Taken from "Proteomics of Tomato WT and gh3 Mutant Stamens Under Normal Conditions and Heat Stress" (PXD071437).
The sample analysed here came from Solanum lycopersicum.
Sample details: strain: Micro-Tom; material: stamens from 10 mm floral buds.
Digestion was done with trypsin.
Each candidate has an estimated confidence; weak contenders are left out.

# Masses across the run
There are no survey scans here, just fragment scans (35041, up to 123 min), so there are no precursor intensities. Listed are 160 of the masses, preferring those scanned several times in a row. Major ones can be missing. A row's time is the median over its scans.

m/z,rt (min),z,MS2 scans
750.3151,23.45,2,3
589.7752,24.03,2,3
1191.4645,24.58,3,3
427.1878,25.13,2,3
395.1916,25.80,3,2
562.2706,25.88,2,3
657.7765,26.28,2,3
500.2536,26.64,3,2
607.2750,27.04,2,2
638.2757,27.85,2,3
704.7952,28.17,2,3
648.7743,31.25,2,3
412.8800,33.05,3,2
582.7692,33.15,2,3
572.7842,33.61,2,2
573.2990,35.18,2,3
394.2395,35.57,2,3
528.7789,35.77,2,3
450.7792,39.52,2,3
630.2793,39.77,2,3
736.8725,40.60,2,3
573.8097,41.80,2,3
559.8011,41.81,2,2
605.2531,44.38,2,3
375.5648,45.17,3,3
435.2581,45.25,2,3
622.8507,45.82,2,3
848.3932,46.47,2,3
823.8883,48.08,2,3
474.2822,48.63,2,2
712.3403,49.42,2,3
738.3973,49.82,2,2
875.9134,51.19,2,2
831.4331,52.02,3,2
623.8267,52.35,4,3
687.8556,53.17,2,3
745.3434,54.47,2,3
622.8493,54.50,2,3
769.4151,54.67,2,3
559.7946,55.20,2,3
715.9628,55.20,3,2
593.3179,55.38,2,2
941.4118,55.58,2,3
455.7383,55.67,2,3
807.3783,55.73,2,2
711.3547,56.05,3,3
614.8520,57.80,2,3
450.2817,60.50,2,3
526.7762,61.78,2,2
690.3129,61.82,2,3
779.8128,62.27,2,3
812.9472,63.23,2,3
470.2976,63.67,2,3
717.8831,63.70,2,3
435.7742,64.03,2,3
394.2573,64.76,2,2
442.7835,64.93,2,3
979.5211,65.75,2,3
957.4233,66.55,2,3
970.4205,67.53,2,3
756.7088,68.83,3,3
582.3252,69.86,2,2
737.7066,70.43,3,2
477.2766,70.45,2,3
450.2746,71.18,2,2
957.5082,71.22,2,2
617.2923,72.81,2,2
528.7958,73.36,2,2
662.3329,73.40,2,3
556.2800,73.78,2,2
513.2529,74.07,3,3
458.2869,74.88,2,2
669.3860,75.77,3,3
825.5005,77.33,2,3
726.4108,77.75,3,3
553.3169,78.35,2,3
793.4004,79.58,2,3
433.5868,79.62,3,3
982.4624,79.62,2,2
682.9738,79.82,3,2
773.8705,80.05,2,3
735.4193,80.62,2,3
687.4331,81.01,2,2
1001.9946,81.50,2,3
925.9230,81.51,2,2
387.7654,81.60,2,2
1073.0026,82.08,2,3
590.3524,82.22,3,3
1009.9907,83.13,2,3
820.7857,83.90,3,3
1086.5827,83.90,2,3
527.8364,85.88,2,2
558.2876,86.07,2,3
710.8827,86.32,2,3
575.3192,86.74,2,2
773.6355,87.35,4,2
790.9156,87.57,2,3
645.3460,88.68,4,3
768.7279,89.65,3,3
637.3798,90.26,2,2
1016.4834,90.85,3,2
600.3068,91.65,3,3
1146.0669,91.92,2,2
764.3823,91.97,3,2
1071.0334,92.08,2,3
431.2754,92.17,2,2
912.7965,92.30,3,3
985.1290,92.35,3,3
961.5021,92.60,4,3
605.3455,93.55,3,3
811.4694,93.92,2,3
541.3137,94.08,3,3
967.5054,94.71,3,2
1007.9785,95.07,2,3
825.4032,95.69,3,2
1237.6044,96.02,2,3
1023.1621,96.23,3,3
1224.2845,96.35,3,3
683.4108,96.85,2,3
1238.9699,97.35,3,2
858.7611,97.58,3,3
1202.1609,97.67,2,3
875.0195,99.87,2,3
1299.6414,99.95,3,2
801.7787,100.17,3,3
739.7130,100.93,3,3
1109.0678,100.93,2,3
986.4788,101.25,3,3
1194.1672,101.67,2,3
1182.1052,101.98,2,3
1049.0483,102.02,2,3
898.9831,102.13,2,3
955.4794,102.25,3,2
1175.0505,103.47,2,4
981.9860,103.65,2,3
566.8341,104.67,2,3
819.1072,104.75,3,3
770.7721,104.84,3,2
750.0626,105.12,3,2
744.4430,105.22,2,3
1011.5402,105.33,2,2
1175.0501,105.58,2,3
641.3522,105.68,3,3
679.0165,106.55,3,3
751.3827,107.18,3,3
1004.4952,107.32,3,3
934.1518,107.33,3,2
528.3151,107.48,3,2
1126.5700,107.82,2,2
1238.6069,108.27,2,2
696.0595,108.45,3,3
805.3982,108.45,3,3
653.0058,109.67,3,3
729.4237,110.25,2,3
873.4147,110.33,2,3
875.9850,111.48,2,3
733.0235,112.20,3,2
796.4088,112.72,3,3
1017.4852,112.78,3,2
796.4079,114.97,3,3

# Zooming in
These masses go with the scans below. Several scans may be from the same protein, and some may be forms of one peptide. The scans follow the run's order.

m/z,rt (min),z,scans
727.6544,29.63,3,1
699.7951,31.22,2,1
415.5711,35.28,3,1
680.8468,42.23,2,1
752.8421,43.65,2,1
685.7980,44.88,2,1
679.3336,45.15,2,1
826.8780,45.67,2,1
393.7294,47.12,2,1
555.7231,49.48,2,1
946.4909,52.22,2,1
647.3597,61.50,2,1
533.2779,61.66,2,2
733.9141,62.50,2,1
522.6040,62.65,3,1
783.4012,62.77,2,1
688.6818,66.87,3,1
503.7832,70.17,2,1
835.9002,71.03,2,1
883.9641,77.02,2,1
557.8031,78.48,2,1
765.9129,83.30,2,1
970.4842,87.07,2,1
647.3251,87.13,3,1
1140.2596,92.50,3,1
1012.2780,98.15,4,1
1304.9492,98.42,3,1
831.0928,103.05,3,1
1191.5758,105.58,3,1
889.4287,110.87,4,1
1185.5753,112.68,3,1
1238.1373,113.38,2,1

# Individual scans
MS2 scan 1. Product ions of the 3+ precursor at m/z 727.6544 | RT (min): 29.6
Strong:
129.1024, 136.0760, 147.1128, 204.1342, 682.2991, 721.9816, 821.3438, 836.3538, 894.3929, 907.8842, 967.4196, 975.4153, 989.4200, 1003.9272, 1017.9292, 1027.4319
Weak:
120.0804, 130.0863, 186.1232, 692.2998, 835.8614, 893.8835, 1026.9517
Top hit: KM[Oxidation]EVSQHSKYFC[Carbamidomethyl]EFC[Carbamidomethyl]GK (50%)
From: Eukaryotic translation initiation factor 4G (A0A3Q7HRS0), if the peptide is right
Peak assignments: 147.11 -> y1+, 204.13 -> y2+, 835.86 -> b13++, 989.42 -> b15++, 1017.93 -> b16++, 129.10 -> y1-H2O+, 130.09 -> y1-NH3+, 186.12 -> y2-H2O+, 721.98 -> precursor-NH3+++, 120.08 -> F immonium, 136.08 -> Y immonium

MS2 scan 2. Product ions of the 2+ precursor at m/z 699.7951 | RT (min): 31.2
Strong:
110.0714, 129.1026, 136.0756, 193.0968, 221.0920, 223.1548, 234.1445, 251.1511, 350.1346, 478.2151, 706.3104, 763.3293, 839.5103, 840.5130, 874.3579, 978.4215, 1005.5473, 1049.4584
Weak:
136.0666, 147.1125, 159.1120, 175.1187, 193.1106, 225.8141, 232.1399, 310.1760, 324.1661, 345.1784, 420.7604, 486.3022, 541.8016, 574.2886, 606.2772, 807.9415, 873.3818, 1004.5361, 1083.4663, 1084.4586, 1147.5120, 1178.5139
Top hit: GYEASQGPMDESK (99%)
From: Subtilisin-like protease (LOC101264734, A0A3Q7GY58)
Peak assignments: 147.11 -> y1+, 234.14 -> y2+, 478.22 -> y4+, 706.31 -> y6+, 763.33 -> y7+, 978.42 -> y9+, 1049.46 -> y10+, 221.09 -> b2+, 350.13 -> b3+, 129.10 -> y1-H2O+, 345.18 -> y3-H2O+, 873.38 -> y8-H2O+, 874.36 -> y8-NH3+, 193.10 -> a2+, 136.08 -> Y immonium

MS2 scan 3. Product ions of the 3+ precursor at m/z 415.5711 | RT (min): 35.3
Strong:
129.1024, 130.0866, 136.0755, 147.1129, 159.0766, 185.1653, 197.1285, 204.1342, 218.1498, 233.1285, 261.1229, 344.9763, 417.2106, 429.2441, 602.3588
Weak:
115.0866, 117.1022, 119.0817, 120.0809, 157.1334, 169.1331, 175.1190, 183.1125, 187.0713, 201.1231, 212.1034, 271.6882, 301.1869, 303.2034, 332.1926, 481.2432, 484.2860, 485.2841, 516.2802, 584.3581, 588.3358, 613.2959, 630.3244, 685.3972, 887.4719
Top hit: no reliable match

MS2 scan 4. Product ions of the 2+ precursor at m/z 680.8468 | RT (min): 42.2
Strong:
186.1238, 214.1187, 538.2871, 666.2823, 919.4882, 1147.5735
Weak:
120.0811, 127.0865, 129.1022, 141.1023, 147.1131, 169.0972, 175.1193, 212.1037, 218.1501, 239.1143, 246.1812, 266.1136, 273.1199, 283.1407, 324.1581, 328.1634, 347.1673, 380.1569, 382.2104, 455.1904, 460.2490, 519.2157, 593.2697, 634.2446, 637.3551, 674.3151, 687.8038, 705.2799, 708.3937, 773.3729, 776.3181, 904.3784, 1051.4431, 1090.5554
Top hit: NVGGNPNAVYEVK (99%)
From: Subtilisin-like protease (LOC101264734, A0A3Q7GY58)
Peak assignments: 147.11 -> y1+, 246.18 -> y2+, 538.29 -> y4+, 637.36 -> y5+, 708.39 -> y6+, 919.49 -> y8+, 460.25 -> y8++, 1090.56 -> y10+, 1147.57 -> y11+, 214.12 -> b2+, 328.16 -> b4+, 129.10 -> y1-H2O+, 186.12 -> a2+, 212.10 -> int NP, 283.14 -> int PNA, 382.21 -> int PNAV, 674.32 -> int PNAVYE

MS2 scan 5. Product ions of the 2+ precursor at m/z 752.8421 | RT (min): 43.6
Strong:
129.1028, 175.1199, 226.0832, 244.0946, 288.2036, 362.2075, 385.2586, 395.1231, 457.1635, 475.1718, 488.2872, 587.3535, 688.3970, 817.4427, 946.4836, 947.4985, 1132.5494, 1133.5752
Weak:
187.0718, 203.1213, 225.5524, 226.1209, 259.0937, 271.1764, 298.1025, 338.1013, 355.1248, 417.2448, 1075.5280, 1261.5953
Top hit: ENEGEEETVAEIR (99%)
From: Major facilitator superfamily (MFS) profile domain-containing protein (A0A3Q7J322)
Peak assignments: 175.12 -> y1+, 288.20 -> y2+, 417.24 -> y3+, 488.29 -> y4+, 587.35 -> y5+, 688.40 -> y6+, 817.44 -> y7+, 946.48 -> y8+, 1075.53 -> y9+, 1132.55 -> y10+, 1261.60 -> y11+, 244.09 -> b2+, 271.18 -> y2-NH3+, 226.08 -> b2-H2O+, 355.12 -> b3-H2O+, 187.07 -> int EG, 259.09 -> int EE

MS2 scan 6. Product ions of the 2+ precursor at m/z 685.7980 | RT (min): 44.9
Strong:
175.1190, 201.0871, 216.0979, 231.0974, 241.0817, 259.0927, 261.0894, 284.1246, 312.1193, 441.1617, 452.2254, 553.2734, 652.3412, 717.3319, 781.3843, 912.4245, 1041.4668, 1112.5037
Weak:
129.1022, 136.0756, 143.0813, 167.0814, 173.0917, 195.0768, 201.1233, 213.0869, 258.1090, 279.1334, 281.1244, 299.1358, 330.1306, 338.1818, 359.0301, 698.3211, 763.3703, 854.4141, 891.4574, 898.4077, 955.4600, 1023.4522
Top hit: EEAEMEVTNYR (99%)
From: V-type proton ATPase subunit G (LOC101247101, A0A3Q7F3V7)
Peak assignments: 175.12 -> y1+, 338.18 -> y2+, 452.23 -> y3+, 553.27 -> y4+, 652.34 -> y5+, 781.38 -> y6+, 912.42 -> y7+, 1041.47 -> y8+, 1112.50 -> y9+, 259.09 -> b2+, 330.13 -> b3+, 763.37 -> y6-H2O+, 1023.45 -> y8-H2O+, 241.08 -> b2-H2O+, 312.12 -> b3-H2O+, 441.16 -> b4-H2O+, 231.10 -> a2+, 173.09 -> int EA-CO, 201.09 -> int EA, 201.12 -> int VT, 216.10 -> int TN, 261.09 -> int EM, 136.08 -> Y immonium

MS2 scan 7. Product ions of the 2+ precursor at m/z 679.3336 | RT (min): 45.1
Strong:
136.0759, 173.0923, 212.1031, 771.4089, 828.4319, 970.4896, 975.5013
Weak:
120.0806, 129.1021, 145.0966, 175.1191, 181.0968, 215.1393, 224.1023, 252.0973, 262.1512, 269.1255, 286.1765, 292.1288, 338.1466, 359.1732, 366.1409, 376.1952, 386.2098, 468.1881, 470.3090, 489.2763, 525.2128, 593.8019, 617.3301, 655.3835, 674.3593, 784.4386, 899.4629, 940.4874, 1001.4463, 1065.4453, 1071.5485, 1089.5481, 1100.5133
Top hit: NGPNFGPGQINSR (99%)
From: Eukaryotic translation initiation factor 4G (A0A3Q7HRS0)
Peak assignments: 175.12 -> y1+, 262.15 -> y2+, 376.20 -> y3+, 489.28 -> y4+, 674.36 -> y6+, 771.41 -> y7+, 386.21 -> y7++, 828.43 -> y8+, 975.50 -> y9+, 1089.55 -> y10+, 593.80 -> y11++, 269.13 -> b3+, 252.10 -> b3-NH3+, 366.14 -> b4-NH3+, 212.10 -> int PN, 359.17 -> int PNF, 120.08 -> F immonium
Probable second peptide in the scan: TALTADENAPVVR/2 at m/z 678.86, with 173.09 -> b2+, 286.18 -> b3+, 470.31 -> y4+, 899.46 -> y8+, 970.49 -> y9+, 1071.55 -> y10+

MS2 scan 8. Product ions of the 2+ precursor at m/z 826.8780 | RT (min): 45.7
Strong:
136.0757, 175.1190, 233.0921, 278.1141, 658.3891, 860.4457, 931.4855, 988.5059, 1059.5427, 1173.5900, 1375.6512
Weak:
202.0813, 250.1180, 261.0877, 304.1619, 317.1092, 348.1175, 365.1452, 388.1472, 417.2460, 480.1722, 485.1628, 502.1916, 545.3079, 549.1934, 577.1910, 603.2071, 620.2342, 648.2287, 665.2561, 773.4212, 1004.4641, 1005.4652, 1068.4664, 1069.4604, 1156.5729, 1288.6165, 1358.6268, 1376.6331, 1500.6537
Top hit: YNSDNAGASDLQLER (99%)
From: Tubulin beta chain (LOC101248956, A0A3Q7JY51)
Peak assignments: 175.12 -> y1+, 304.16 -> y2+, 417.25 -> y3+, 545.31 -> y4+, 658.39 -> y5+, 773.42 -> y6+, 860.45 -> y7+, 931.49 -> y8+, 988.51 -> y9+, 1059.54 -> y10+, 1173.59 -> y11+, 1288.62 -> y12+, 1375.65 -> y13+, 278.11 -> b2+, 365.15 -> b3+, 480.17 -> b4+, 665.26 -> b6+, 1156.57 -> y11-NH3+, 1358.63 -> y13-NH3+, 261.09 -> b2-NH3+, 348.12 -> b3-NH3+, 577.19 -> b5-NH3+, 648.23 -> b6-NH3+, 250.12 -> a2+, 202.08 -> int NS, 317.11 -> int NSD, 388.15 -> int SDNA, 136.08 -> Y immonium

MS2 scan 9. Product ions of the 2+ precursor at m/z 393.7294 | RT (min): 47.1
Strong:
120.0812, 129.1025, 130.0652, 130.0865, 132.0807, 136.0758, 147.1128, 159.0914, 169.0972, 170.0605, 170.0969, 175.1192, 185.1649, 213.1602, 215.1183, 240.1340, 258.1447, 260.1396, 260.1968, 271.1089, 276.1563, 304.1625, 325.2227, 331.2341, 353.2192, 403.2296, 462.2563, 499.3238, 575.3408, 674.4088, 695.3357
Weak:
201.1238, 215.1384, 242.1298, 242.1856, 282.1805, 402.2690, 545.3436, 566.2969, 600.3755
Top hit: WTPAAIK (99%)
From: Subtilisin-like protease (LOC101264734, A0A3Q7GY58)
Peak assignments: 147.11 -> y1+, 260.20 -> y2+, 331.23 -> y3+, 402.27 -> y4+, 499.32 -> y5+, 600.38 -> y6+, 129.10 -> y1-H2O+, 130.09 -> y1-NH3+, 242.19 -> y2-H2O+, 260.14 -> a2+, 240.13 -> int PAA, 353.22 -> int PAAI, 159.09 -> W immonium

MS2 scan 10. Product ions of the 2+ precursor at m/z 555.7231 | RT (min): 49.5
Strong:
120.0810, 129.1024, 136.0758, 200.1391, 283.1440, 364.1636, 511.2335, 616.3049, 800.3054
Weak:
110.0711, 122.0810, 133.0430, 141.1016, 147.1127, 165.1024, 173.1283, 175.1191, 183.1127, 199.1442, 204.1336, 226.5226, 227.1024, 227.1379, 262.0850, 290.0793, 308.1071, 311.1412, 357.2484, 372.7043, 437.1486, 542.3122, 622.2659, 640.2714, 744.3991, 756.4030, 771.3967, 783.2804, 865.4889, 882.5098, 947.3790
Top hit: YFC[Carbamidomethyl]EFC[Carbamidomethyl]GK (99%)
From: Eukaryotic translation initiation factor 4G (A0A3Q7HRS0)
Peak assignments: 147.11 -> y1+, 204.13 -> y2+, 364.16 -> y3+, 511.23 -> y4+, 640.27 -> y5+, 800.31 -> y6+, 947.38 -> y7+, 311.14 -> b2+, 129.10 -> y1-H2O+, 622.27 -> y5-H2O+, 783.28 -> y6-NH3+, 283.14 -> a2+, 262.09 -> int C[Carbamidomethyl]E-CO, 290.08 -> int C[Carbamidomethyl]E, 308.11 -> int FC[Carbamidomethyl], 437.15 -> int FC[Carbamidomethyl]E, 120.08 -> F immonium, 133.04 -> C(cam) immonium, 136.08 -> Y immonium

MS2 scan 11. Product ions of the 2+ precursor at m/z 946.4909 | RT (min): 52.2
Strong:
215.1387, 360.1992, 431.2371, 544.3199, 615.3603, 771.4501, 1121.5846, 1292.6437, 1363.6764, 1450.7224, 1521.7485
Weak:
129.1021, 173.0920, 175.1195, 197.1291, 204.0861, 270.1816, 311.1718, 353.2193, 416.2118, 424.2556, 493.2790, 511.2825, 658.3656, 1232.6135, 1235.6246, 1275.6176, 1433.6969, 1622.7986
Top hit: unknown

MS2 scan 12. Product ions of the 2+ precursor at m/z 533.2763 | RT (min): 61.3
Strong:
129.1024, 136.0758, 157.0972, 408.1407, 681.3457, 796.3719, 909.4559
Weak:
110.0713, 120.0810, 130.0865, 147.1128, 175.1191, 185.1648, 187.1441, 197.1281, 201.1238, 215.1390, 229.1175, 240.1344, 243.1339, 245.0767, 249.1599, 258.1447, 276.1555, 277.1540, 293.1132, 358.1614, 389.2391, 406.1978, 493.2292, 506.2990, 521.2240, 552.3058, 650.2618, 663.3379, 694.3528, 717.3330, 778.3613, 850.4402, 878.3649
Top hit: GVIDEYLEK (99%)
From: Photosystem I reaction center subunit N, chloroplastic (LOC101268297, A0A3Q7IFE9)
Peak assignments: 147.11 -> y1+, 276.16 -> y2+, 389.24 -> y3+, 552.31 -> y4+, 681.35 -> y5+, 796.37 -> y6+, 909.46 -> y7+, 157.10 -> b2+, 130.09 -> y1-NH3+, 258.14 -> y2-H2O+, 663.34 -> y5-H2O+, 778.36 -> y6-H2O+, 129.10 -> a2+, 201.12 -> int ID-CO, 215.14 -> int LE-CO, 229.12 -> int ID, 243.13 -> int LE, 245.08 -> int DE, 249.16 -> int YL-CO, 277.15 -> int YL, 293.11 -> int EY, 358.16 -> int IDE, 406.20 -> int EYL, 408.14 -> int DEY, 521.22 -> int IDEY, 136.08 -> Y immonium

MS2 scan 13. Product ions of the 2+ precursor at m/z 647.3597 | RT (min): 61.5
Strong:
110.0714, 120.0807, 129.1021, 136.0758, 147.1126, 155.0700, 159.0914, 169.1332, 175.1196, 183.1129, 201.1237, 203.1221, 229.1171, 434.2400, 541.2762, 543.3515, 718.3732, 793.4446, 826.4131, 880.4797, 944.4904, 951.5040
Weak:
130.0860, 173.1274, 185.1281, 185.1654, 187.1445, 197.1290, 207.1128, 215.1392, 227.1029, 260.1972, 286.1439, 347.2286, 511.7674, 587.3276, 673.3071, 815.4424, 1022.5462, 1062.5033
Top hit: EVLASSYPVSLK as its M+1 isotope (99%)
From: Eukaryotic translation initiation factor 4G (A0A3Q7HRS0)
Peak assignments: 147.11 -> y1+, 260.20 -> y2+, 347.23 -> y3+, 543.35 -> y5+, 793.44 -> y7+, 880.48 -> y8+, 951.50 -> y9+, 229.12 -> b2+, 129.10 -> y1-H2O+, 130.09 -> y1-NH3+, 201.12 -> a2+, 169.13 -> int PV-CO, 185.13 -> int LA, 197.13 -> int PV, 136.08 -> Y immonium

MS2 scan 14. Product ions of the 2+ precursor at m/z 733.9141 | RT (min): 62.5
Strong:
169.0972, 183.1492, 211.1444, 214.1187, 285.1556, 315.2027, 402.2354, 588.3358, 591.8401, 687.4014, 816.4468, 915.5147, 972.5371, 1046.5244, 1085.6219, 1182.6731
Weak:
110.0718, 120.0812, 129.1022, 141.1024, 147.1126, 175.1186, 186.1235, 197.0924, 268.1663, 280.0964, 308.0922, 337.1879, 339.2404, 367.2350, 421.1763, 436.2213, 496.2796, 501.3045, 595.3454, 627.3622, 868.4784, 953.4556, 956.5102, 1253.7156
Top hit: VNAPLGVEVSVSPAK (99%)
From: Subtilisin-like protease (LOC101264734, A0A3Q7GY58)
Peak assignments: 147.11 -> y1+, 315.20 -> y3+, 402.24 -> y4+, 501.30 -> y5+, 588.34 -> y6+, 687.40 -> y7+, 816.45 -> y8+, 915.51 -> y9+, 972.54 -> y10+, 1085.62 -> y11+, 1182.67 -> y12+, 591.84 -> y12++, 1253.72 -> y13+, 627.36 -> y13++, 214.12 -> b2+, 285.16 -> b3+, 129.10 -> y1-H2O+, 197.09 -> b2-NH3+, 186.12 -> a2+, 141.10 -> int AP-CO, 169.10 -> int AP, 183.15 -> int PL-CO, 211.14 -> int PL, 268.17 -> int PLG, 367.24 -> int PLGV, 496.28 -> int PLGVE, 595.35 -> int PLGVEV

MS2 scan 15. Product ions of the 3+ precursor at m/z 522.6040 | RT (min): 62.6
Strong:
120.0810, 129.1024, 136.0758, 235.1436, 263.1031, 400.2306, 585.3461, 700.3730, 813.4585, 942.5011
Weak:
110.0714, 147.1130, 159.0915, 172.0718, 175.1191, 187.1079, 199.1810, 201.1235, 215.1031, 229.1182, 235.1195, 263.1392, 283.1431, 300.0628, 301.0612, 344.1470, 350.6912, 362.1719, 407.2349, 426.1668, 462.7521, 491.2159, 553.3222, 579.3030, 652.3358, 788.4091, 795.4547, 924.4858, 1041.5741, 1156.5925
Top hit: VYFDVEIDGKPAGR (99%)
From: Peptidyl-prolyl cis-trans isomerase (A0A3Q7H1T0)
Peak assignments: 175.12 -> y1+, 400.23 -> y4+, 585.35 -> y6+, 700.37 -> y7+, 350.69 -> y7++, 813.46 -> y8+, 407.23 -> y8++, 942.50 -> y9+, 1041.57 -> y10+, 1156.59 -> y11+, 652.34 -> y12++, 263.14 -> b2+, 795.45 -> y8-H2O+, 924.49 -> y9-H2O+, 462.75 -> y9-H2O++, 235.14 -> a2+, 187.11 -> int DV-CO, 201.12 -> int VE-CO, 215.10 -> int DV, 229.12 -> int VE, 263.10 -> int FD, 344.15 -> int DVE, 362.17 -> int FDV, 426.17 -> int YFD, 491.22 -> int FDVE, 120.08 -> F immonium, 136.08 -> Y immonium

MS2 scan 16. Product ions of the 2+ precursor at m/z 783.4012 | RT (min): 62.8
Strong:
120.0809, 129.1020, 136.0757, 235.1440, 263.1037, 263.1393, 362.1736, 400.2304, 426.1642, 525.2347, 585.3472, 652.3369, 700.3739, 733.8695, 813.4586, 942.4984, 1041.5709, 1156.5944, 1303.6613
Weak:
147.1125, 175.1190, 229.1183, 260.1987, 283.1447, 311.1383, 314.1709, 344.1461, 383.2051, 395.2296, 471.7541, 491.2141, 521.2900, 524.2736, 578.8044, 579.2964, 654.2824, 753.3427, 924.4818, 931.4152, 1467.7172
The same neutral mass as scan 15, in a different charge state and at about the same time. Shared peaks include scan 15's y4+, y6+, y7+, y8+, y9+, y10+, y11+ and y12++.
Top hit: VYFDVEIDGKPAGR (99%)
From: Peptidyl-prolyl cis-trans isomerase (A0A3Q7H1T0)
Peak assignments: 175.12 -> y1+, 400.23 -> y4+, 585.35 -> y6+, 700.37 -> y7+, 813.46 -> y8+, 942.50 -> y9+, 471.75 -> y9++, 1041.57 -> y10+, 521.29 -> y10++, 1156.59 -> y11+, 578.80 -> y11++, 1303.66 -> y12+, 652.34 -> y12++, 733.87 -> y13++, 263.14 -> b2+, 525.23 -> b4+, 753.34 -> b6+, 383.21 -> y4-NH3+, 924.48 -> y9-H2O+, 235.14 -> a2+, 229.12 -> int VE, 263.10 -> int FD, 283.14 -> int YF-CO, 311.14 -> int YF, 344.15 -> int DVE, 362.17 -> int FDV, 426.16 -> int YFD, 491.21 -> int FDVE, 120.08 -> F immonium, 136.08 -> Y immonium

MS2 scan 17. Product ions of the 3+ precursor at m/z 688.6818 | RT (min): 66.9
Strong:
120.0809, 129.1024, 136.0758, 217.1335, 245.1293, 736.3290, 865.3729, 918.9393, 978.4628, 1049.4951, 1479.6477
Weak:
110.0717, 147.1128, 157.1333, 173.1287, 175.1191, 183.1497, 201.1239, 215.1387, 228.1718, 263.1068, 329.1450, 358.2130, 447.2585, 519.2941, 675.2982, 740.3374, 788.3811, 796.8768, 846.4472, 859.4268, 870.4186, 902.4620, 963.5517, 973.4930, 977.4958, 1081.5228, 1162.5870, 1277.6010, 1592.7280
Top hit: KVPFISDDLALEC[Carbamidomethyl]EGKDK (99%)
From: Photosystem I reaction center subunit N, chloroplastic (LOC101268297, A0A3Q7IFE9)
Peak assignments: 147.11 -> y1+, 447.26 -> y4+, 736.33 -> y6+, 865.37 -> y7+, 978.46 -> y8+, 1049.50 -> y9+, 1162.59 -> y10+, 1277.60 -> y11+, 1479.65 -> y13+, 740.34 -> y13++, 1592.73 -> y14+, 796.88 -> y14++, 870.42 -> y15++, 918.94 -> y16++, 228.17 -> b2+, 902.46 -> b8+, 129.10 -> y1-H2O+, 358.21 -> int PFI, 675.30 -> int PFISDD, 120.08 -> F immonium

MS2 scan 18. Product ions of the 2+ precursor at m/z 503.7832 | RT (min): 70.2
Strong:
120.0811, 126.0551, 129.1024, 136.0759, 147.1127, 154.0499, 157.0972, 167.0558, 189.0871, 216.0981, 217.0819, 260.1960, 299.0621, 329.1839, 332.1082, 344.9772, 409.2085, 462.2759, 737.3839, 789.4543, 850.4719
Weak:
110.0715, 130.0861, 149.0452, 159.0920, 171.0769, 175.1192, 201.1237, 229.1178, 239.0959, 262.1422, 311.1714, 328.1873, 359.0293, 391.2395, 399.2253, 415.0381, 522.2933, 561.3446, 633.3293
Top hit: GVISQIFDK (99%)
From: Eukaryotic translation initiation factor 4G (A0A3Q7HRS0)
Peak assignments: 147.11 -> y1+, 262.14 -> y2+, 409.21 -> y3+, 522.29 -> y4+, 737.38 -> y6+, 850.47 -> y7+, 157.10 -> b2+, 130.09 -> y1-NH3+, 633.33 -> y5-NH3+, 129.10 -> a2+, 311.17 -> int ISQ-H2O, 329.18 -> int ISQ, 120.08 -> F immonium

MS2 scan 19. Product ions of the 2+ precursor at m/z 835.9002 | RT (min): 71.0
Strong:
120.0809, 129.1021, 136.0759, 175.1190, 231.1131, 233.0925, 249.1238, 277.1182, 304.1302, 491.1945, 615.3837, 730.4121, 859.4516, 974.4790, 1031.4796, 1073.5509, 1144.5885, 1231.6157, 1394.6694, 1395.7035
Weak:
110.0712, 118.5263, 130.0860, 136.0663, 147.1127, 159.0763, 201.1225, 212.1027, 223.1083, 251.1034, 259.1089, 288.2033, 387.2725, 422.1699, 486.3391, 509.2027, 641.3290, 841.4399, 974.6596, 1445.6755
Top hit: EFYSAVDEDEVVLR (99%)
From: Eukaryotic translation initiation factor 4G (A0A3Q7HRS0)
Peak assignments: 175.12 -> y1+, 288.20 -> y2+, 387.27 -> y3+, 486.34 -> y4+, 615.38 -> y5+, 730.41 -> y6+, 859.45 -> y7+, 974.48 -> y8+, 1073.55 -> y9+, 1144.59 -> y10+, 1231.62 -> y11+, 1394.67 -> y12+, 277.12 -> b2+, 841.44 -> y7-H2O+, 259.11 -> b2-H2O+, 422.17 -> b3-H2O+, 509.20 -> b4-H2O+, 249.12 -> a2+, 159.08 -> int SA, 223.11 -> int YS-CO, 233.09 -> int YS-H2O, 251.10 -> int YS, 120.08 -> F immonium, 136.08 -> Y immonium

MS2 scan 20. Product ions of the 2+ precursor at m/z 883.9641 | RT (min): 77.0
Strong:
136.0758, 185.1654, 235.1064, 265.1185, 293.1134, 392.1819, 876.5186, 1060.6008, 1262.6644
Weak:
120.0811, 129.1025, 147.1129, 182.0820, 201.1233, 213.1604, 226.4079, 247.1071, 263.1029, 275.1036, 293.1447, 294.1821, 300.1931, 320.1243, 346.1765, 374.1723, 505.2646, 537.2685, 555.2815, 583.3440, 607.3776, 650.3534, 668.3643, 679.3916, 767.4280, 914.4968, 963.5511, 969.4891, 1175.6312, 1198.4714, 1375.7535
Top hit: EYVISDPSPTATIVFK (99%)
From: Subtilisin-like protease (LOC101264734, A0A3Q7GY58)
Peak assignments: 147.11 -> y1+, 294.18 -> y2+, 607.38 -> y5+, 876.52 -> y8+, 963.55 -> y9+, 1060.60 -> y10+, 1175.63 -> y11+, 1262.66 -> y12+, 1375.75 -> y13+, 293.11 -> b2+, 392.18 -> b3+, 505.26 -> b4+, 129.10 -> y1-H2O+, 275.10 -> b2-H2O+, 374.17 -> b3-H2O+, 265.12 -> a2+, 185.17 -> int VI-CO, 201.12 -> int IS, 213.16 -> int VI, 300.19 -> int VIS, 555.28 -> int PSPTAT, 583.34 -> int PTATIV, 120.08 -> F immonium, 136.08 -> Y immonium

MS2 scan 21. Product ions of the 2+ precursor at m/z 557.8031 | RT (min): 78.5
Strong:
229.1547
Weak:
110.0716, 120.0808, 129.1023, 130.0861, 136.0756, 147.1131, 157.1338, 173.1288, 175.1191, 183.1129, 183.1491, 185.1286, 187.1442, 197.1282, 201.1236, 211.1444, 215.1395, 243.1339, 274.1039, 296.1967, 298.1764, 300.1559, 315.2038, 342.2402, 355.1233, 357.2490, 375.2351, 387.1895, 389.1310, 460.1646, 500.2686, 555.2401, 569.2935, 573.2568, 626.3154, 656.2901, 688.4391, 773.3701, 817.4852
Top hit: VTIADSGELPL (90%)
From: Peptidyl-prolyl cis-trans isomerase (A0A3Q7H1T0)
Peak assignments: 229.15 -> y2+, 342.24 -> y3+, 201.12 -> b2+, 500.27 -> b5+, 773.37 -> b8+, 211.14 -> y2-H2O+, 183.11 -> b2-H2O+, 296.20 -> b3-H2O+, 569.29 -> b6-H2O+, 626.32 -> b7-H2O+, 173.13 -> a2+, 157.13 -> int IA-CO, 185.13 -> int IA, 187.14 -> int TI-CO, 197.13 -> int TI-H2O, 215.14 -> int TI, 243.13 -> int EL, 274.10 -> int ADS, 300.16 -> int IAD, 387.19 -> int IADS, 389.13 -> int DSGE

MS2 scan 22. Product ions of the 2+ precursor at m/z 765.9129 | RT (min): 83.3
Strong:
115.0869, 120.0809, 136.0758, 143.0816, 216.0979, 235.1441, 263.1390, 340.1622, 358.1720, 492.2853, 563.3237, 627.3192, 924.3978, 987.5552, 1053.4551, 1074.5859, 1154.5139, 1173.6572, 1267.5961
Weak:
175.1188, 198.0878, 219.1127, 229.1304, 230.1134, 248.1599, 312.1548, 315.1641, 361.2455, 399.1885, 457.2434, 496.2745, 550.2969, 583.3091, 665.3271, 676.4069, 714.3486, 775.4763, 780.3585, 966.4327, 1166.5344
Top hit: AASQVSPDVIAMLTK (99%)
From: V-type proton ATPase subunit G (LOC101247101, A0A3Q7F3V7)
Peak assignments: 248.16 -> y2+, 361.25 -> y3+, 492.29 -> y4+, 563.32 -> y5+, 676.41 -> y6+, 775.48 -> y7+, 987.56 -> y9+, 1074.59 -> y10+, 1173.66 -> y11+, 143.08 -> b2+, 230.11 -> b3+, 358.17 -> b4+, 457.24 -> b5+, 340.16 -> b4-H2O+, 115.09 -> a2+, 198.09 -> int SQ-H2O, 216.10 -> int SQ, 312.15 -> int PDV, 315.16 -> int SQV, 399.19 -> int VSPD, 496.27 -> int PDVIA, 627.32 -> int PDVIAM

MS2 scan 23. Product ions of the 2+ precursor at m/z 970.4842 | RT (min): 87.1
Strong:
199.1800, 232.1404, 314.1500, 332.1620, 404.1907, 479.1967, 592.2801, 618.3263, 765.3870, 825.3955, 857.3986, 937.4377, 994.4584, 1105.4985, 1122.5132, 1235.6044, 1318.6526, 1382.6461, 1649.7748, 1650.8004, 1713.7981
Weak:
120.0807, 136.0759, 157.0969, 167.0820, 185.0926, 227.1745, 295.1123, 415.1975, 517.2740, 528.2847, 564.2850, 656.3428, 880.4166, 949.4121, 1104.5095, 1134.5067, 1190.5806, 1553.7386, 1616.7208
Top hit: IIPSFM[Oxidation]IQGGDFTLGDGR (99%)
From: Peptidyl-prolyl cis-trans isomerase (A0A3Q7H1T0)
Peak assignments: 232.14 -> y2+, 404.19 -> y4+, 517.27 -> y5+, 618.33 -> y6+, 765.39 -> y7+, 880.42 -> y8+, 937.44 -> y9+, 994.46 -> y10+, 1122.51 -> y11+, 1235.60 -> y12+, 1382.65 -> y13+, 1616.72 -> y15+, 1713.80 -> y16+, 857.40 -> y16++, 227.17 -> b2+, 1104.51 -> y11-H2O+, 1105.50 -> y11-NH3+, 825.40 -> y16-CH4SO++, 199.18 -> a2+, 157.10 -> int PS-CO, 167.08 -> int PS-H2O, 185.09 -> int PS, 295.11 -> int FM[Oxidation], 314.15 -> int PSF-H2O, 332.16 -> int PSF, 479.20 -> int PSFM[Oxidation], 592.28 -> int PSFM[Oxidation]I, 120.08 -> F immonium

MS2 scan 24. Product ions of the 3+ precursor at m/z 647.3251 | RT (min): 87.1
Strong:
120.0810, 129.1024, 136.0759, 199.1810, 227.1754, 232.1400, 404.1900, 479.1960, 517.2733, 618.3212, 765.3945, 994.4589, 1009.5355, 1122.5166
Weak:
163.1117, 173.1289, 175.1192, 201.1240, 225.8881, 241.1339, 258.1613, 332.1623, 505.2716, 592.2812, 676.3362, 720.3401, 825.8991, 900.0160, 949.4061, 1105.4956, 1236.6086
Same neutral mass as scan 23, in a different charge state and at about the same time. The peaks in common include scan 23's b2+, y2+, y4+, y5+, y6+, y7+, y10+ and y11+.
Top hit: IIPSFM[Oxidation]IQGGDFTLGDGR (99%)
From: Peptidyl-prolyl cis-trans isomerase (A0A3Q7H1T0)
Peak assignments: 175.12 -> y1+, 232.14 -> y2+, 404.19 -> y4+, 517.27 -> y5+, 618.32 -> y6+, 765.39 -> y7+, 994.46 -> y10+, 1122.52 -> y11+, 227.18 -> b2+, 1105.50 -> y11-NH3+, 199.18 -> a2+, 332.16 -> int PSF, 479.20 -> int PSFM[Oxidation], 592.28 -> int PSFM[Oxidation]I, 720.34 -> int PSFM[Oxidation]IQ, 120.08 -> F immonium

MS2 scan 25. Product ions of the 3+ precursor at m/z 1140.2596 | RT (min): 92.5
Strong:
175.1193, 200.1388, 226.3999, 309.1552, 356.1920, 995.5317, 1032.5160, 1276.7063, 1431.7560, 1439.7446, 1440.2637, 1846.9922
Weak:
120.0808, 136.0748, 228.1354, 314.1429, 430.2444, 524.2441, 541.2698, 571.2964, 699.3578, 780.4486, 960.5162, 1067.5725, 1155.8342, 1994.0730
Top hit: NLQGQPPNQYVSVFPAGTMLPLASQGGIQHIR (90%)
From: Eukaryotic translation initiation factor 4G (A0A3Q7HRS0)
Peak assignments: 175.12 -> y1+, 780.45 -> y7+, 995.53 -> y9+, 1276.71 -> y12+, 1846.99 -> y18+, 1994.07 -> y19+, 1439.74 -> y27++, 228.14 -> b2+, 356.19 -> b3+, 541.27 -> b5+, 524.24 -> b5-NH3+, 200.14 -> a2+, 309.16 -> int PPN, 314.14 -> int QGQ, 120.08 -> F immonium, 136.07 -> Y immonium

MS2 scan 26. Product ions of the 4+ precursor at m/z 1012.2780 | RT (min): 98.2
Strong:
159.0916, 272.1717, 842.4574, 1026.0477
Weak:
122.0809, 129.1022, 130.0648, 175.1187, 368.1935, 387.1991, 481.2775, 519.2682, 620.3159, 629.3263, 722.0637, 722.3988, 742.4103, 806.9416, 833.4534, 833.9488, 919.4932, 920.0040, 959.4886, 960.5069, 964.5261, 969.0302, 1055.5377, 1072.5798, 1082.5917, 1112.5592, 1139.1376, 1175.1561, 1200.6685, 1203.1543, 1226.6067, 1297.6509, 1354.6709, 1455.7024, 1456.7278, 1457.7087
Top hit: GPNHLTPEILKPDVTAPGVNILAGWTGANGPTDLEIDPR (99%)
From: Subtilisin-like protease (LOC101264734, A0A3Q7GY58)
Peak assignments: 175.12 -> y1+, 272.17 -> y2+, 387.20 -> y3+, 629.33 -> y5+, 742.41 -> y6+, 1055.54 -> y9+, 1112.56 -> y10+, 1226.61 -> y11+, 1297.65 -> y12+, 1354.67 -> y13+, 1455.70 -> y14+, 519.27 -> b5+, 620.32 -> b6+, 959.49 -> b9+, 1072.58 -> b10+, 1200.67 -> b11+, 806.94 -> b15++, 842.46 -> b16++, 919.49 -> b18++, 969.03 -> b19++, 1026.05 -> b20++, 1082.59 -> b21++, 722.06 -> b21+++, 1139.14 -> b22++, 1203.15 -> b24++, 833.45 -> b16-H2O++, 833.95 -> b16-NH3++, 960.51 -> b19-NH3++, 368.19 -> int PGVN, 481.28 -> int PGVNI, 159.09 -> W immonium, 722.40 -> b21+++ isotope

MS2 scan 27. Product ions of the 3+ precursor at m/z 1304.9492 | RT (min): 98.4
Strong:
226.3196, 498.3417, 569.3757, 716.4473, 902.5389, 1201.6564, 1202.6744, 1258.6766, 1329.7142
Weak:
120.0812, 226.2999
Top hit: ATSFSYC[Carbamidomethyl]LVDRDTDSSSTLEFNSAGPSDSVFAPLLR (60%)
From: Peptidase A1 domain-containing protein (LOC101266341, A0A3Q7GY56), if the peptide is right
Peak assignments: 498.34 -> y4+, 569.38 -> y5+, 716.45 -> y6+, 902.54 -> y8+, 1201.66 -> y11+, 1258.68 -> y12+, 1329.71 -> y13+, 120.08 -> F immonium

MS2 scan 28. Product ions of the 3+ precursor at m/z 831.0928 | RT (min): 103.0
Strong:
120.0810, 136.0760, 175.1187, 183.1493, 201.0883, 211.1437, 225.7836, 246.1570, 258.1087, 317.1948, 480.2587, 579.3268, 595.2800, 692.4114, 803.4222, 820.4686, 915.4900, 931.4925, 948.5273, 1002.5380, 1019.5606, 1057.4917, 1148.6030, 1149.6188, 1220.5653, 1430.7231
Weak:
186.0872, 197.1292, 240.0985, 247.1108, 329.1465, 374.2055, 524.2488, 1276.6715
Top hit: GQGGIQM[Oxidation]LLTAEQEAQQIVYAAR (99%)
From: V-type proton ATPase subunit G (LOC101247101, A0A3Q7F3V7)
Peak assignments: 175.12 -> y1+, 246.16 -> y2+, 317.19 -> y3+, 480.26 -> y4+, 579.33 -> y5+, 692.41 -> y6+, 820.47 -> y7+, 948.53 -> y8+, 1019.56 -> y9+, 1148.60 -> y10+, 1276.67 -> y11+, 186.09 -> b2+, 931.49 -> y8-NH3+, 1002.54 -> y9-NH3+, 524.25 -> b6-NH3+, 201.09 -> int AE, 240.10 -> int EQ-H2O, 258.11 -> int EQ, 329.15 -> int AEQ, 136.08 -> Y immonium

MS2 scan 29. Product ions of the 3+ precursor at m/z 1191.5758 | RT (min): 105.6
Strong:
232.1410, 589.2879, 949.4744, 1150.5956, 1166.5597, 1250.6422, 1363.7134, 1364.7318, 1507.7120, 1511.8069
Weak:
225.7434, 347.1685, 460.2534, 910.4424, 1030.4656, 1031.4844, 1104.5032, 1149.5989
Top hit: HTGPGLLSM[Oxidation]ANAGSDTNGSQFFITTVTTTWLDGR as its M+3 isotope (80%)
From: Peptidyl-prolyl cis-trans isomerase (A0A3Q7H1T0), if the peptide is right
Peak assignments: 232.14 -> y2+, 347.17 -> y3+, 460.25 -> y4+, 949.47 -> y8+, 1149.60 -> y10+, 1250.64 -> y11+, 1363.71 -> y12+, 910.44 -> b9+, 1166.56 -> b12+, 1030.47 -> b21++, 1150.60 -> y10+ isotope

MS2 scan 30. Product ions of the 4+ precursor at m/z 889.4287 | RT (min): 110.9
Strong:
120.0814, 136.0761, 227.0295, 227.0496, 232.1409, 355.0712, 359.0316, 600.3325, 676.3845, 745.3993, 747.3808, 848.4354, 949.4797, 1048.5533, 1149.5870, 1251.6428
Top hit: HTGPGLLSMANAGSDTN[Deamidated]GSQFFITTVTTTWLDGR (40%); HTGPGLLSMAN[Deamidated]AGSDTNGSQFFITTVTTTWLDGR (10%); HTGPGLLSMANAGSDTNGSQFFITTVTTTWLDGR as its M+1 isotope (10%)
A deamidated peptide is hard to tell from a heavier isotope of the unmodified one.
From: Peptidyl-prolyl cis-trans isomerase (A0A3Q7H1T0), if the peptide is right
Peak assignments for the first candidate: 232.14 -> y2+, 747.38 -> y6+, 848.44 -> y7+, 949.48 -> y8+, 1048.55 -> y9+, 1149.59 -> y10+, 676.38 -> b7+, 745.40 -> b8-H2O+, 120.08 -> F immonium

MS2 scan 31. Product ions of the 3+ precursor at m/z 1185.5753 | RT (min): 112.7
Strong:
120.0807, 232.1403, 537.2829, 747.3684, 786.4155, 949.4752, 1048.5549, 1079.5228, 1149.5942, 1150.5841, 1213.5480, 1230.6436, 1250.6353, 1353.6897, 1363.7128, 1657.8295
Top hit: HTGPGLLSMANAGSDTNGSQFFITTVTTTWLDGR as its M+1 isotope (85%); HTGPGLLSMANAGSDTN[Deamidated]GSQFFITTVTTTWLDGR (5%)
A deamidated peptide is hard to tell from a heavier isotope of the unmodified one.
From: Peptidyl-prolyl cis-trans isomerase (A0A3Q7H1T0)
Peak assignments for the first candidate: 232.14 -> y2+, 747.37 -> y6+, 949.48 -> y8+, 1048.55 -> y9+, 1149.59 -> y10+, 1250.64 -> y11+, 1363.71 -> y12+, 1657.83 -> y14+, 1079.52 -> b11+, 1150.58 -> b12+, 120.08 -> F immonium

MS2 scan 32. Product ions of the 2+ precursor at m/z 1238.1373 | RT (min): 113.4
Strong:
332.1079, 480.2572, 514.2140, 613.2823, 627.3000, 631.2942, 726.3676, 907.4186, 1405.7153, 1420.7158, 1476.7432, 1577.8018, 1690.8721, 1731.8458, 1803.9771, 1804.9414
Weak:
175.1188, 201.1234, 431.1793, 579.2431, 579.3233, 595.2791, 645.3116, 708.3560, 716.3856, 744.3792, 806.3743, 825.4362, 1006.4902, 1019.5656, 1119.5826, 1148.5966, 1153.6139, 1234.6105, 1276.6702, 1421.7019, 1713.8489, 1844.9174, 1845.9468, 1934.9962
Against scan 28, this peptide measures about 16.00 Da lighter. Shared peaks include that scan's y1+, y4+, y5+, y9+, y10+ and y11+.
Top hit: GQGGIQMLLTAEQEAQQIVYAAR (99%)
From: V-type proton ATPase subunit G (LOC101247101, A0A3Q7F3V7)
Peak assignments: 175.12 -> y1+, 480.26 -> y4+, 579.32 -> y5+, 1019.57 -> y9+, 1148.60 -> y10+, 1276.67 -> y11+, 1405.72 -> y12+, 1476.74 -> y13+, 1577.80 -> y14+, 1690.87 -> y15+, 1803.98 -> y16+, 1935.00 -> y17+

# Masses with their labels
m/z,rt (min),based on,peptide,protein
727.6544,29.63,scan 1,KM[Oxidation]EVSQHSKYFC[Carbamidomethyl]EFC[Carbamidomethyl]GK (only a guess),"Eukaryotic translation initiation factor 4G (A0A3Q7HRS0), if the peptide is right"
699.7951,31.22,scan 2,GYEASQGPMDESK,Subtilisin-like protease (A0A3Q7GY58)
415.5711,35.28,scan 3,unassigned,-
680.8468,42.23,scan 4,NVGGNPNAVYEVK,Subtilisin-like protease (A0A3Q7GY58)
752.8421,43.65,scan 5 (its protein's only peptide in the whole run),ENEGEEETVAEIR,Major facilitator superfamily (MFS) profile domain-containing protein (A0A3Q7J322) (rests on one peptide)
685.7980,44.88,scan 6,EEAEMEVTNYR,V-type proton ATPase subunit G (A0A3Q7F3V7)
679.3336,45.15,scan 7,NGPNFGPGQINSR,Eukaryotic translation initiation factor 4G (A0A3Q7HRS0)
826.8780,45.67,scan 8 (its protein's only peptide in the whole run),YNSDNAGASDLQLER,Tubulin beta chain (A0A3Q7JY51) (rests on one peptide)
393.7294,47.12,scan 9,WTPAAIK,Subtilisin-like protease (A0A3Q7GY58)
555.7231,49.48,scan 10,YFC[Carbamidomethyl]EFC[Carbamidomethyl]GK,Eukaryotic translation initiation factor 4G (A0A3Q7HRS0)
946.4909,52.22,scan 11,unassigned,-
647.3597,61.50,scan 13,EVLASSYPVSLK as its M+1 isotope,Eukaryotic translation initiation factor 4G (A0A3Q7HRS0)
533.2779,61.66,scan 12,GVIDEYLEK,"Photosystem I reaction center subunit N, chloroplastic (A0A3Q7IFE9)"
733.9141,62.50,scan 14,VNAPLGVEVSVSPAK,Subtilisin-like protease (A0A3Q7GY58)
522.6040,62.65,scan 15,VYFDVEIDGKPAGR,Peptidyl-prolyl cis-trans isomerase (A0A3Q7H1T0)
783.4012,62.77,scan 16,VYFDVEIDGKPAGR,Peptidyl-prolyl cis-trans isomerase (A0A3Q7H1T0)
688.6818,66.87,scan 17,KVPFISDDLALEC[Carbamidomethyl]EGKDK,"Photosystem I reaction center subunit N, chloroplastic (A0A3Q7IFE9)"
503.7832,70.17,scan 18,GVISQIFDK,Eukaryotic translation initiation factor 4G (A0A3Q7HRS0)
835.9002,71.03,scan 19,EFYSAVDEDEVVLR,Eukaryotic translation initiation factor 4G (A0A3Q7HRS0)
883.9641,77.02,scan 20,EYVISDPSPTATIVFK,Subtilisin-like protease (A0A3Q7GY58)
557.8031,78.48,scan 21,VTIADSGELPL,Peptidyl-prolyl cis-trans isomerase (A0A3Q7H1T0)
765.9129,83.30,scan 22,AASQVSPDVIAMLTK,V-type proton ATPase subunit G (A0A3Q7F3V7)
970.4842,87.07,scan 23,IIPSFM[Oxidation]IQGGDFTLGDGR,Peptidyl-prolyl cis-trans isomerase (A0A3Q7H1T0)
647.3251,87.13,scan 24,IIPSFM[Oxidation]IQGGDFTLGDGR,Peptidyl-prolyl cis-trans isomerase (A0A3Q7H1T0)
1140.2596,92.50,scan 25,NLQGQPPNQYVSVFPAGTMLPLASQGGIQHIR,Eukaryotic translation initiation factor 4G (A0A3Q7HRS0)
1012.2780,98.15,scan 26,GPNHLTPEILKPDVTAPGVNILAGWTGANGPTDLEIDPR,Subtilisin-like protease (A0A3Q7GY58)
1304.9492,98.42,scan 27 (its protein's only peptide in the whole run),ATSFSYC[Carbamidomethyl]LVDRDTDSSSTLEFNSAGPSDSVFAPLLR (uncertain),"Peptidase A1 domain-containing protein (A0A3Q7GY56), if the peptide is right (rests on one peptide)"
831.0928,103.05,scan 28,GQGGIQM[Oxidation]LLTAEQEAQQIVYAAR,V-type proton ATPase subunit G (A0A3Q7F3V7)
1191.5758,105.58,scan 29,HTGPGLLSM[Oxidation]ANAGSDTNGSQFFITTVTTTWLDGR as its M+3 isotope (uncertain),"Peptidyl-prolyl cis-trans isomerase (A0A3Q7H1T0), if the peptide is right"
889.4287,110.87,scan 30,HTGPGLLSMANAGSDTN[Deamidated]GSQFFITTVTTTWLDGR (only a guess),"Peptidyl-prolyl cis-trans isomerase (A0A3Q7H1T0), if the peptide is right"
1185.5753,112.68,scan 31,HTGPGLLSMANAGSDTNGSQFFITTVTTTWLDGR as its M+1 isotope,Peptidyl-prolyl cis-trans isomerase (A0A3Q7H1T0)
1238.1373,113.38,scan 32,GQGGIQMLLTAEQEAQQIVYAAR,V-type proton ATPase subunit G (A0A3Q7F3V7)

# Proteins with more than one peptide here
- Scans 2, 4, 9, 14, 20 and 26: 6 peptides of Subtilisin-like protease (LOC101264734, A0A3Q7GY58). These scans cover residues 192-204, 460-475, 495-533, 564-570 and 687-714 of its 776 residues.
- Scans 6, 22, 28 and 32: 3 peptides of V-type proton ATPase subunit G (LOC101247101, A0A3Q7F3V7). These scans cover residues 6-28, 40-50 and 89-103 of its 110 residues.
- Scans 7, 10, 13, 18, 19 and 25: 6 peptides of Eukaryotic translation initiation factor 4G (A0A3Q7HRS0). These scans cover residues 444-455, 834-846, 895-926, 1007-1015, 1415-1428 and 1615-1622 of its 1788 residues. Scan 1 may belong here too.
- Scans 12 and 17: 2 peptides of Photosystem I reaction center subunit N, chloroplastic (LOC101268297, A0A3Q7IFE9). These scans cover residues 79-87 and 135-152 of its 163 residues.
- Scans 15, 16, 21, 23, 24 and 31: 4 peptides of Peptidyl-prolyl cis-trans isomerase (A0A3Q7H1T0). These scans cover residues 84-97, 141-158, 177-210 and 241-251 of its 251 residues. Scans 29 and 30 may belong here too.